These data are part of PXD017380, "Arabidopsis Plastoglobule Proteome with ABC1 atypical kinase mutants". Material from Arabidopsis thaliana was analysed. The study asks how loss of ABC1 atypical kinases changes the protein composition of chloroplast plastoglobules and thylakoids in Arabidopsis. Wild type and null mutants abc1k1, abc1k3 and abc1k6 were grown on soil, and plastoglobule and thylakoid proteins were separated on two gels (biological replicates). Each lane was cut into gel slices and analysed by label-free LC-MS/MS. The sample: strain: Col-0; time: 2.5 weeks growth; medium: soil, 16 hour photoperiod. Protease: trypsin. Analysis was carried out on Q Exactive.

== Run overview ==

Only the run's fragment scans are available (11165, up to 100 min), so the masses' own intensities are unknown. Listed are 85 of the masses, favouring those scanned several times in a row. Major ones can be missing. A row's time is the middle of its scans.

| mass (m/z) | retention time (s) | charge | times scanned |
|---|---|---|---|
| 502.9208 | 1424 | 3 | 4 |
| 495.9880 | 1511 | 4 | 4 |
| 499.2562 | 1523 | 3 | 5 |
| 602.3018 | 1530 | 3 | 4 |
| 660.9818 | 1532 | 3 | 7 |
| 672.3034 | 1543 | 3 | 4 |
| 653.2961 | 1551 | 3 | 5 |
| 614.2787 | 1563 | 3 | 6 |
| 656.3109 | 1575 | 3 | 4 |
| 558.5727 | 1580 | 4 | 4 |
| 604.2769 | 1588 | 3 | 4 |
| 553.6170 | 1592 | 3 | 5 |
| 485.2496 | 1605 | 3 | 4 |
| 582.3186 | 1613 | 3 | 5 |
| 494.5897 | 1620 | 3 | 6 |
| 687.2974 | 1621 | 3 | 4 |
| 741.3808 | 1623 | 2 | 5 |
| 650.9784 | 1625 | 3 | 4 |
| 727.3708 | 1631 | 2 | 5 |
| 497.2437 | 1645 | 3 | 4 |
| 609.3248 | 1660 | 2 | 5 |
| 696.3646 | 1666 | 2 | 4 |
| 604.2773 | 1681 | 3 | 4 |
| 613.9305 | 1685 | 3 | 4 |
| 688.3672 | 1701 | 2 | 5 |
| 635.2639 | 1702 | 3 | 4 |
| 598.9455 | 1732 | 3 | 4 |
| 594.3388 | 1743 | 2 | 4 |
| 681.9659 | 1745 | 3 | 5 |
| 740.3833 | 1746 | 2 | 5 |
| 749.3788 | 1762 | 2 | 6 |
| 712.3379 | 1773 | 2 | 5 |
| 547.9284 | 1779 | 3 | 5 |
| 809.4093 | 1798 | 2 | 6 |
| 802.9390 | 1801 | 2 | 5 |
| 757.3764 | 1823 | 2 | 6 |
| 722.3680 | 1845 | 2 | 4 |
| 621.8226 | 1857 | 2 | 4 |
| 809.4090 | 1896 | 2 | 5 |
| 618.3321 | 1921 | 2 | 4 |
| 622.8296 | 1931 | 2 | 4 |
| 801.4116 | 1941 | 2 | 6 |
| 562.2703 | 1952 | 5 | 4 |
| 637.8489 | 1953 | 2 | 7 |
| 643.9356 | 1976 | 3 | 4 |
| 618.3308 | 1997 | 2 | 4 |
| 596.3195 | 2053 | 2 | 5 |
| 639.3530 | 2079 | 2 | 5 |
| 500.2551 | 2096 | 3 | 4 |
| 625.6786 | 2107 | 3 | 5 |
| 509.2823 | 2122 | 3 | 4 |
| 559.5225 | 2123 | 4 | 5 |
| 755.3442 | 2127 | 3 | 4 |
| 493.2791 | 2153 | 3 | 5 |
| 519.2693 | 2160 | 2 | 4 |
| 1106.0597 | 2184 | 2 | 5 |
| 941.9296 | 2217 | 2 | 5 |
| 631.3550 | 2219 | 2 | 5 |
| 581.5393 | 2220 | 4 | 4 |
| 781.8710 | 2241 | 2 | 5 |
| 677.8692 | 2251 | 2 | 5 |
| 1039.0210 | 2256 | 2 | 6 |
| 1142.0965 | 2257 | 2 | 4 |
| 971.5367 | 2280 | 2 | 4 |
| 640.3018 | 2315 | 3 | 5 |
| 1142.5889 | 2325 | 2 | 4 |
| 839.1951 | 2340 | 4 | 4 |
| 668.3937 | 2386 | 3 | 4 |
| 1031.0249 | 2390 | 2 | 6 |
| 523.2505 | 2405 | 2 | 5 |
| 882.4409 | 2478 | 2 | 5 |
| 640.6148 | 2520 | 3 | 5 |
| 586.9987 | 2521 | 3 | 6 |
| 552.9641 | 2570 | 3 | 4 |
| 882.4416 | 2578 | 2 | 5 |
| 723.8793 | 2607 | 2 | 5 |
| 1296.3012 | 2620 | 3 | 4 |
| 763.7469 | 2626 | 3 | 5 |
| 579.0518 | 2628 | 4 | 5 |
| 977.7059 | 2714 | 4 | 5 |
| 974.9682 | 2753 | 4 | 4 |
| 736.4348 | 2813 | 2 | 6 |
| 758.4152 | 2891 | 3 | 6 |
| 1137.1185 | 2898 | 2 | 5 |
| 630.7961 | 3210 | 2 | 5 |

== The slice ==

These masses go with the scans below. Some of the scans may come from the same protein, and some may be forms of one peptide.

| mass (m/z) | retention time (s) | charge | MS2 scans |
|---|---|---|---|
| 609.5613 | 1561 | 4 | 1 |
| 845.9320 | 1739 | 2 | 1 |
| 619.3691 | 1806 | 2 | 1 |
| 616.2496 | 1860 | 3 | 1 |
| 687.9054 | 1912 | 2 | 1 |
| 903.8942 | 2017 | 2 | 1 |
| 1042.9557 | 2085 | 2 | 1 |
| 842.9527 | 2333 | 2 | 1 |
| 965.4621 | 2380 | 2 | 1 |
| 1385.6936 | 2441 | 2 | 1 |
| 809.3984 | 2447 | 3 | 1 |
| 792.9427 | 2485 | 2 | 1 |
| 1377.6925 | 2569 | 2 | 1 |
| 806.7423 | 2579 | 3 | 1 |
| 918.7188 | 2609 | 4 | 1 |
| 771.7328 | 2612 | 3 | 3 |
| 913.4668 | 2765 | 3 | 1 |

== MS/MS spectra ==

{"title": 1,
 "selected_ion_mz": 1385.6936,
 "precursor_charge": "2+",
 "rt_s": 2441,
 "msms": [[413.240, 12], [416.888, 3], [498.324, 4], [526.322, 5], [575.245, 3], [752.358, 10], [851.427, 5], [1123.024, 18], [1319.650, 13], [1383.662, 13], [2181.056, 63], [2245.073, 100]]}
Best match: GLELIPSENFTSVSVM[+15.9949]QAVGSVM[+15.9949]TNK - 0.60
Fragment matches:
413.240 b4
498.324 a5
526.322 b5
575.245 internal PSENF
752.358 y7
851.427 y8
1123.024 y21²⁺
1383.662 y13
2181.056 y21-CH4SO

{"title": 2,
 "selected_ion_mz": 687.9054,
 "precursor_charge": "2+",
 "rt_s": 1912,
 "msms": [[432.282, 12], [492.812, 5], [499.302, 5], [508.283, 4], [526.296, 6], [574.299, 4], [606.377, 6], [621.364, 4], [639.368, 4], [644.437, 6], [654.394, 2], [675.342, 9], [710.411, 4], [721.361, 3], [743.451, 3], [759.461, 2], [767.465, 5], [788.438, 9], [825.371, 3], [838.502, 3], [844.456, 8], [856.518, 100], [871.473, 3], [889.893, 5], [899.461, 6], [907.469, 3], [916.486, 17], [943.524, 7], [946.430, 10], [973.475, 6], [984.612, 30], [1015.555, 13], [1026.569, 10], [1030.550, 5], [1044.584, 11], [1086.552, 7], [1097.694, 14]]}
Best match: YNIKPDLVTLAK - 0.99
Fragment matches:
432.282 y4
492.812 y9²⁺
606.377 y11²⁺
644.437 y6
759.461 y7
838.502 y8-H2O
844.456 b7
856.518 y8
943.524 b8
984.612 y9
1026.569 b9-H2O
1044.584 b9
1097.694 y10

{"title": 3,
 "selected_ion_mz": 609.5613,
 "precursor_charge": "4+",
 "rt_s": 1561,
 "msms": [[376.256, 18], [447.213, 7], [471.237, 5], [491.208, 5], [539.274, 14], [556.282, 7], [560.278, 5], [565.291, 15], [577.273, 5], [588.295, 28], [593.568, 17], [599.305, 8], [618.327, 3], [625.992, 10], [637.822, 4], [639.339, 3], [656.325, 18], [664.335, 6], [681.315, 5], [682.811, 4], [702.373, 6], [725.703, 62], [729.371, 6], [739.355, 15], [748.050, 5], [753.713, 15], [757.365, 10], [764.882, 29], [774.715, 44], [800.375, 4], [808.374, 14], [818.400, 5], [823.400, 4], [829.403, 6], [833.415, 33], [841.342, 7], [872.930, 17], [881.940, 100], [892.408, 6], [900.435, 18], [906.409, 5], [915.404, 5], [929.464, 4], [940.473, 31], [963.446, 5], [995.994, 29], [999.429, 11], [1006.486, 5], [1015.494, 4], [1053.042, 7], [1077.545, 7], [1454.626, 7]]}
Best match: IM[+15.9949]ALDLPHGGHLSHGYQTDTKK - 0.99
Fragment matches:
376.256 y3
539.274 y9²⁺
560.278 b5
588.295 y16³⁺
599.305 internal PHGGHL
625.992 y17³⁺
639.339 y11²⁺
664.335 y18³⁺
702.373 y6-H2O
725.703 y20³⁺
764.882 y14²⁺
774.715 y21³⁺
833.415 y15²⁺
872.930 y16-H2O²⁺
881.940 y16²⁺
929.464 y17-H2O²⁺
940.473 y8
995.994 y18²⁺
1077.545 y9

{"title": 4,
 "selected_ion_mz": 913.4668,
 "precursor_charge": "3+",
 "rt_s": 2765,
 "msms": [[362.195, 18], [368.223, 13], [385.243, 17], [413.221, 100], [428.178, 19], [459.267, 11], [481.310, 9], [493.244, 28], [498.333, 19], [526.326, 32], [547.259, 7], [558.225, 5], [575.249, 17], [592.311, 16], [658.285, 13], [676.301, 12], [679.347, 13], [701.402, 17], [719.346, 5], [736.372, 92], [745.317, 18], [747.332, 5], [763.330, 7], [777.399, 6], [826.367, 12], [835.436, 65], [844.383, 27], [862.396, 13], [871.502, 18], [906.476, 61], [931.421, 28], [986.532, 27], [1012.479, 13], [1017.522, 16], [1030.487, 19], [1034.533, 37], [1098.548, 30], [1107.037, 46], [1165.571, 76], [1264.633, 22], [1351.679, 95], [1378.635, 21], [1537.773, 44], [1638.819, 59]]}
Best match: GLELIPSENFTSVSVMQAVGSVMTNK - 0.99
Fragment matches:
428.178 internal PSEN
493.244 y4
498.333 a5
526.326 b5
575.249 internal PSENF
592.311 y5
679.347 y6
719.346 y7-NH3
736.372 y7
835.436 y8
906.476 y9
1034.533 y10
1107.037 y21²⁺
1165.571 y11
1264.633 y12
1351.679 y13
1537.773 y15
1638.819 y16

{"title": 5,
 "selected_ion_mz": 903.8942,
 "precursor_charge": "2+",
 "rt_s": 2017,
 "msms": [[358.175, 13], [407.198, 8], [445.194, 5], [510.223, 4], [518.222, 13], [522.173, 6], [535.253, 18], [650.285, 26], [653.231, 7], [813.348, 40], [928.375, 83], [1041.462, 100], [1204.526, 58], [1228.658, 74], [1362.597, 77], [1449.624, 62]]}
Best match: LDESTGYIDYDQMEK - 0.99
Fragment matches:
407.198 y3
445.194 b4
535.253 y4
650.285 y5
813.348 y6
928.375 y7
1041.462 y8
1204.526 y9
1362.597 y11
1449.624 y12

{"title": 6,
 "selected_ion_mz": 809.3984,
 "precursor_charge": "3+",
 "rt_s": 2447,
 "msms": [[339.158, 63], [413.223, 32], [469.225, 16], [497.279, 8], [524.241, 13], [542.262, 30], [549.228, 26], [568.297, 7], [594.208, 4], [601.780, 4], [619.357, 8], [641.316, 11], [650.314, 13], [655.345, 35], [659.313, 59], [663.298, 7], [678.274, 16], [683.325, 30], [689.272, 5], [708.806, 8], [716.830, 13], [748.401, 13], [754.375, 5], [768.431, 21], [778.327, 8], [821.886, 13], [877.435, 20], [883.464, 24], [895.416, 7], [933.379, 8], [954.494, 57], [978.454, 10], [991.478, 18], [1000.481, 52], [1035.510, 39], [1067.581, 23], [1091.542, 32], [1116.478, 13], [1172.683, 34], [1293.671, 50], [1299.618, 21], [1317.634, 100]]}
Best match: QLNAPLEEVDPEIADIIEHEK with an aluminium ion in place of three protons (+23.958 Da) (unlocalised) - 0.90
Fragment matches:
542.262 y4
568.297 internal PLEEV
619.357 b6-H2O
650.314 y11-H2O²⁺
655.345 y5
663.298 internal PE[+23.9581]IADI
683.325 internal PLEEVD
716.830 y12²⁺
748.401 b7-H2O
768.431 y6
821.886 y14-H2O²⁺
883.464 y7
895.416 y15²⁺
954.494 y8
991.478 y17-H2O²⁺
1000.481 y17²⁺
1067.581 y9
1091.542 b10-H2O
1299.618 y11-H2O
1317.634 y11

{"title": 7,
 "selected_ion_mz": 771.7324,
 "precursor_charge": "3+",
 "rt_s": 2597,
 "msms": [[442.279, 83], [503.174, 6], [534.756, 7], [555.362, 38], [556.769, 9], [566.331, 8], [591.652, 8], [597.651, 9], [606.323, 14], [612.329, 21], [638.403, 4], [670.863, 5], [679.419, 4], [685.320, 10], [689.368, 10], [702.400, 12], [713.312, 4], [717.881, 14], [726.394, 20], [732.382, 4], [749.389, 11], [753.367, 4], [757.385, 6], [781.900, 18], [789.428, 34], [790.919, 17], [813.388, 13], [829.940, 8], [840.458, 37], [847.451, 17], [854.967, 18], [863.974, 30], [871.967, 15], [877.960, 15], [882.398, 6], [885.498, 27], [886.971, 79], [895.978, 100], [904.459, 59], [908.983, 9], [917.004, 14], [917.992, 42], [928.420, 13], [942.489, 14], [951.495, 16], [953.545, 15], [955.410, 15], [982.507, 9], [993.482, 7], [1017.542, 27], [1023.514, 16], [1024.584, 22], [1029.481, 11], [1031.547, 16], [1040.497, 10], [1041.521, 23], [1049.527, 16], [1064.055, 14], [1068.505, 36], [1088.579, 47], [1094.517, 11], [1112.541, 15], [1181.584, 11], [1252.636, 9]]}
Best match: SVYEPLQTGLIAIDSM[+15.9949]IPIGR + an aluminium ion in place of three protons (+23.958 Da) (site open) - 0.90
Fragment matches:
442.279 y4
503.174 b4
555.362 y5
638.403 y6-CH4SO
685.320 a6
702.400 y6
713.312 b6
789.428 y7
840.458 y8-CH4SO
904.459 y8
953.545 y9-CH4SO
982.507 y18²⁺
1017.542 y9
1024.584 y10-CH4SO
1088.579 y10
1094.517 b10-H2O

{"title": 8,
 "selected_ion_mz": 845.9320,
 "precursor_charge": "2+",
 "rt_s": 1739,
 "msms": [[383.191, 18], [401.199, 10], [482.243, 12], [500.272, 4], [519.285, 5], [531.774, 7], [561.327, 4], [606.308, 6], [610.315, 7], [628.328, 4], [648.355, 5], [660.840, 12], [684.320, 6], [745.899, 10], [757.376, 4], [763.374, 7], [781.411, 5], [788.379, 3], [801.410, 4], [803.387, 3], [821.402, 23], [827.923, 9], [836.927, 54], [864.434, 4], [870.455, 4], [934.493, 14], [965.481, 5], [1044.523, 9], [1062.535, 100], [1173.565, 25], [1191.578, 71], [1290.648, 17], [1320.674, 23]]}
Best match: EAGLKEEIGSASSGIDK - 0.99
Fragment matches:
500.272 internal LKEE
519.285 y5
606.308 y6
610.315 b6-H2O
628.328 b6
660.840 y13²⁺
745.899 y15²⁺
757.376 b7
781.411 y16²⁺
803.387 y9-H2O
821.402 y9
836.927 precursor-H2O²⁺
870.455 b8
934.493 y10
1320.674 y13

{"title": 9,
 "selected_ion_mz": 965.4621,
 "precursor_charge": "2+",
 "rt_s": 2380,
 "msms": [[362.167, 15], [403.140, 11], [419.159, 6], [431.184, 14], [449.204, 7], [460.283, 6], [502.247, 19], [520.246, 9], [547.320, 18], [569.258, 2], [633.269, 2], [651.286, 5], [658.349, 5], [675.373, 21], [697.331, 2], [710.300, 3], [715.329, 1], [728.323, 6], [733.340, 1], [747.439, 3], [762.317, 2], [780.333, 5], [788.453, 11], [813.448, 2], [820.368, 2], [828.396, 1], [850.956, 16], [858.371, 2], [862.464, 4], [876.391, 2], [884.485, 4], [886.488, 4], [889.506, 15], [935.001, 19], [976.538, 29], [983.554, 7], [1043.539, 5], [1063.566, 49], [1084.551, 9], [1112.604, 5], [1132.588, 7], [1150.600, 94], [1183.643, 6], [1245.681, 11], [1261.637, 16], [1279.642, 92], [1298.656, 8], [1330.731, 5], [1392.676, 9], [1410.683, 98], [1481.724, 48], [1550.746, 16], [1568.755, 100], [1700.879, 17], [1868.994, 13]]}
Best match: DFVSAMESSSTIQSEIAK - 0.99
Fragment matches:
362.167 b3
419.159 internal SAME
449.204 b4
460.283 y4
520.246 b5
547.320 y5
633.269 b6-H2O
651.286 b6
658.349 y6-NH3
675.373 y6
697.331 y13-NH3²⁺
762.317 b7-H2O
780.333 b7
788.453 y7
889.506 y8
976.538 y9
1063.566 y10
1132.588 y11-H2O
1150.600 y11
1261.637 y12-H2O
1279.642 y12
1392.676 y13-H2O
1410.683 y13
1481.724 y14
1550.746 y15-H2O
1568.755 y15

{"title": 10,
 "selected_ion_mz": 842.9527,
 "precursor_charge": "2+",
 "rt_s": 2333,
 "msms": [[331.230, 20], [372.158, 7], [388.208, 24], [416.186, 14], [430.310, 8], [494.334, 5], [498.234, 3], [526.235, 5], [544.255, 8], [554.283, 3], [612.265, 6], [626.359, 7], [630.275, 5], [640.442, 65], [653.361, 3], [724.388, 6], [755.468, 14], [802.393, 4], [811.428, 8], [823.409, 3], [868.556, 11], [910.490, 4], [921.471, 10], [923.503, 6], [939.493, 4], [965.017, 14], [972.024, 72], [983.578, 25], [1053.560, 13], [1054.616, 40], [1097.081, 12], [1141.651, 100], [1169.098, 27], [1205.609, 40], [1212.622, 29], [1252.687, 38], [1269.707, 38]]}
Best match: TAGWQSADLDPLVIAK - 0.99
Fragment matches:
331.230 y3
430.310 y4
494.334 internal PLVIA
526.235 b5-H2O
544.255 b5
626.359 y12-H2O²⁺
640.442 y6
755.468 y7
868.556 y8
983.578 y9
1054.616 y10
1141.651 y11
1252.687 y12-NH3
1269.707 y12

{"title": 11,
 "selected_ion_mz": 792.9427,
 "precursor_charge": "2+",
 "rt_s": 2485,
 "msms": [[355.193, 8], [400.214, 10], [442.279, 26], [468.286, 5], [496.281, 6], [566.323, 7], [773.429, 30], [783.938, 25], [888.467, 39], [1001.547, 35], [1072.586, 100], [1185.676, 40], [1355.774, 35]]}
Best match: QTGLIAIDSMIPIGR - 0.99
Fragment matches:
400.214 b4
442.279 y4
496.281 b5-NH3
566.323 b6-H2O
773.429 y7
783.938 precursor-H2O²⁺
888.467 y8
1001.547 y9
1072.586 y10
1185.676 y11
1355.774 y13

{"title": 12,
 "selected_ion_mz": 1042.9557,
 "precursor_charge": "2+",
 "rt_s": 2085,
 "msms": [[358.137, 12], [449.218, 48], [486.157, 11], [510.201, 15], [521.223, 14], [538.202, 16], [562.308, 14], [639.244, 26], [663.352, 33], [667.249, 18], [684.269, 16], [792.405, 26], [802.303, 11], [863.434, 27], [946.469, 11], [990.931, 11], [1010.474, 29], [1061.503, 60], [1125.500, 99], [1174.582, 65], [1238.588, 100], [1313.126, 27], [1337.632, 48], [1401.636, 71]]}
Best match: YYGGNEYIDM[+15.9949]AETLC[+71.0371]QK - 0.75
Fragment matches:
358.137 internal GGNE
449.218 y3
538.202 b5-NH3
562.308 y4
663.352 y5
667.249 b6-NH3
684.269 b6
792.405 y6
863.434 y7
946.469 y8-CH4SO
1010.474 y8
1061.503 y9-CH4SO
1125.500 y9
1174.582 y10-CH4SO
1238.588 y10
1401.636 y11

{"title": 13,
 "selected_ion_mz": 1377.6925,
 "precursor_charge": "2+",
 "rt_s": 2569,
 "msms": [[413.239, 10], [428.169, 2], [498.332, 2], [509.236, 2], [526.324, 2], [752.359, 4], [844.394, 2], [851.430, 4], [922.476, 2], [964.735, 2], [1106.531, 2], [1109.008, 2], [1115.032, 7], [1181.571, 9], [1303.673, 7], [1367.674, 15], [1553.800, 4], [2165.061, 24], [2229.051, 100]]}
Relative to scan 4, this peptide measures about 15.99 Da heavier. Shared peaks include scan 4's b5. Moved by the same mass: that scan's y4 to 509.236, y7 to 752.359, y8 to 851.430, y9 to 922.476, y11 to 1181.571.
Best match: GLELIPSENFTSVSVMQAVGSVM[+15.9949]TNK - 0.90
Fragment matches:
413.239 b4
498.332 a5
509.236 y4
526.324 b5
752.359 y7
851.430 y8
922.476 y9
1106.531 y21-NH3²⁺
1115.032 y21²⁺
1181.571 y11
1303.673 y13-CH4SO
1367.674 y13
2165.061 y21-CH4SO
2229.051 y21

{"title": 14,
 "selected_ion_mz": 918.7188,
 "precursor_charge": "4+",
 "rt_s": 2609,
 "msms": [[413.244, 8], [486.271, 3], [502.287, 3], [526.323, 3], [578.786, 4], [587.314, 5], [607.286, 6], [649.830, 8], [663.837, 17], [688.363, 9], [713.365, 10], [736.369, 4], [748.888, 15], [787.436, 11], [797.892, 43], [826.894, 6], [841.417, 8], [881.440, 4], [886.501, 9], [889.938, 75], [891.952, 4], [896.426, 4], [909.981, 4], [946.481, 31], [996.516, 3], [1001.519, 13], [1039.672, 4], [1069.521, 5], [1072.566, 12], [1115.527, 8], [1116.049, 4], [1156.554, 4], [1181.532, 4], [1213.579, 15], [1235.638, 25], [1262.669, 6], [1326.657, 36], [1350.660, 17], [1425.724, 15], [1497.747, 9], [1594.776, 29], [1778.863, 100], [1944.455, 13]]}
Best match: AVMLADM[+15.9949]AHISGLVAANVIPSPFDYADVVTTTTHK - 0.60 or AVM[+15.9949]LADMAHISGLVAANVIPSPFDYADVVTTTTHK - 0.40
The site of the modification is ambiguous.
Fragment matches under the best match:
486.271 b5
578.786 b11²⁺
587.314 y5
607.286 b12²⁺
663.837 b13²⁺
688.363 y6
713.365 b14²⁺
748.888 b15²⁺
787.436 y7
797.892 y14²⁺
841.417 b17²⁺
886.501 y8
889.938 y16²⁺
946.481 y17²⁺
1001.519 y9
1069.521 b10
1072.566 y10
1156.554 b11
1213.579 b12
1235.638 y11
1326.657 b13
1350.660 y12
1425.724 b14
1497.747 y13
1594.776 y14
1778.863 y16

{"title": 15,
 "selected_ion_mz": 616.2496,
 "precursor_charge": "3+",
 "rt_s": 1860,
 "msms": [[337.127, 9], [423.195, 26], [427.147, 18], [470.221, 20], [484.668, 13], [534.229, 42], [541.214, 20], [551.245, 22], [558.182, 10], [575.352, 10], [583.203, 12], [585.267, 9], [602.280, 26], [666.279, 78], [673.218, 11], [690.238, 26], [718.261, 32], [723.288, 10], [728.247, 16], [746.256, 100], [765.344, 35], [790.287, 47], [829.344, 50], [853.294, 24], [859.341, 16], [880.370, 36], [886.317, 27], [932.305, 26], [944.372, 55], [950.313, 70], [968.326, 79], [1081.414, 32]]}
Best match: LDESTGYIDYDQM[+15.9949]EK plus an aluminium ion in place of three protons (+23.958 Da), site not determined - 0.40
Fragment matches:
423.195 y3
427.147 y6²⁺
484.668 y7²⁺
534.229 y4-NH3
541.214 y8²⁺
551.245 y4
673.218 y5-NH3
690.238 y5
853.294 y6
950.313 y7-H2O
968.326 y7
1081.414 y8

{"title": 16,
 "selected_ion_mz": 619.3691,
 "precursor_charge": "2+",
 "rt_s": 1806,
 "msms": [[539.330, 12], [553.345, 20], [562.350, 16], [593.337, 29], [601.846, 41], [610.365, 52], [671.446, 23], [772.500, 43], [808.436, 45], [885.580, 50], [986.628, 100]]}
Best match: NHTITGLAVALK - 0.99
Fragment matches:
553.345 y11-H2O²⁺
562.350 y11²⁺
610.365 precursor-H2O²⁺
671.446 y7
772.500 y8
808.436 b8
885.580 y9
986.628 y10

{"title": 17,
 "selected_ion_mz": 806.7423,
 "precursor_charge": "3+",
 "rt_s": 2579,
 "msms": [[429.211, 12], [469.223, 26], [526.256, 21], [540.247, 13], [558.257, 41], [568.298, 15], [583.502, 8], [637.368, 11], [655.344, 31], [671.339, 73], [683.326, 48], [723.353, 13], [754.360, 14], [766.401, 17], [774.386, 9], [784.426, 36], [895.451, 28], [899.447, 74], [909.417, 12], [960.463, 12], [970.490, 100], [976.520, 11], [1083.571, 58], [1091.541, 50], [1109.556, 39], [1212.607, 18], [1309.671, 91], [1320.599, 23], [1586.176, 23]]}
Best match: QLNAPLEEVDPEIADIIEH[+15.9949]EK - 0.65
Fragment matches:
429.211 y3
526.256 internal PEIAD
540.247 y4-H2O
558.257 y4
568.298 internal PLEEV
637.368 b6
655.344 y11²⁺
671.339 y5
683.326 internal PLEEVD
766.401 b7
784.426 y6
895.451 b8
899.447 y7
970.490 y8
976.520 b9-H2O
1083.571 y9
1091.541 b10-H2O
1109.556 b10
1212.607 y10
1309.671 y11

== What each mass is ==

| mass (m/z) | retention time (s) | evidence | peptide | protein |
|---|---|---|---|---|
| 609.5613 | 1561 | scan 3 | IM[+15.9949]ALDLPHGGHLSHGYQTDTKK | SHM1 (or a close relative) |
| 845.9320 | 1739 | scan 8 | EAGLKEEIGSASSGIDK | PGD1 |
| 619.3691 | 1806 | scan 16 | NHTITGLAVALK | SHM1 (or a close relative) |
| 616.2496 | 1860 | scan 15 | LDESTGYIDYDQM[+15.9949]EK + an aluminium ion in place of three protons (+23.958 Da) (site open) (only a guess) | SHM1, if the peptide is right |
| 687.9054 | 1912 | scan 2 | YNIKPDLVTLAK | POP2 |
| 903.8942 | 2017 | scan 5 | LDESTGYIDYDQMEK | SHM1 |
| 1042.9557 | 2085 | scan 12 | YYGGNEYIDM[+15.9949]AETLC[+71.0371]QK (uncertain) | SHM1 (or a close relative), if the peptide is right |
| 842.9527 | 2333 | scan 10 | TAGWQSADLDPLVIAK | POP2 |
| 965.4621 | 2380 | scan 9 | DFVSAMESSSTIQSEIAK | SHM1 |
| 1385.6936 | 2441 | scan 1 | GLELIPSENFTSVSVM[+15.9949]QAVGSVM[+15.9949]TNK (uncertain) | SHM1, if the peptide is right |
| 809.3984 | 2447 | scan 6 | QLNAPLEEVDPEIADIIEHEK with an aluminium ion in place of three protons (+23.958 Da); the site is not settled | SHM1 |
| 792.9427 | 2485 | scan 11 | QTGLIAIDSMIPIGR | atpA |
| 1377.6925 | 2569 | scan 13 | GLELIPSENFTSVSVMQAVGSVM[+15.9949]TNK | SHM1 |
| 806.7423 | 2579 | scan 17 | QLNAPLEEVDPEIADIIEH[+15.9949]EK (uncertain) | SHM1, if the peptide is right |
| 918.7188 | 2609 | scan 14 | AVMLADM[+15.9949]AHISGLVAANVIPSPFDYADVVTTTTHK (site uncertain) | SHM1 |
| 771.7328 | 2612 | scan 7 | SVYEPLQTGLIAIDSM[+15.9949]IPIGR, carrying an aluminium ion in place of three protons (+23.958 Da) at an undetermined site | atpA |
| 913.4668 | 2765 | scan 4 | GLELIPSENFTSVSVMQAVGSVMTNK | SHM1 |

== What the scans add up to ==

- Scans 2 and 10: 2 peptides of Gamma-aminobutyrate transaminase POP2, mitochondrial (POP2, Q94CE5). These scans cover residues 60-75 and 316-327 of its 504 residues.
- Scans 3, 4, 5, 6, 9, 13, 14 and 16: 7 peptides of Serine hydroxymethyltransferase 1, mitochondrial (SHM1, Q9SZJ5). These scans cover residues 50-70, 76-101, 167-188, 203-217, 252-286, 334-345 and 474-491 of its 517 residues. 2 of the peptides could also come from a close relative. Scans 1, 12, 15 and 17 may belong here too.
- Scans 7 and 11: 2 peptides of ATP synthase subunit alpha, chloroplastic (atpA, P56757). These scans cover residues 142-162 of its 507 residues.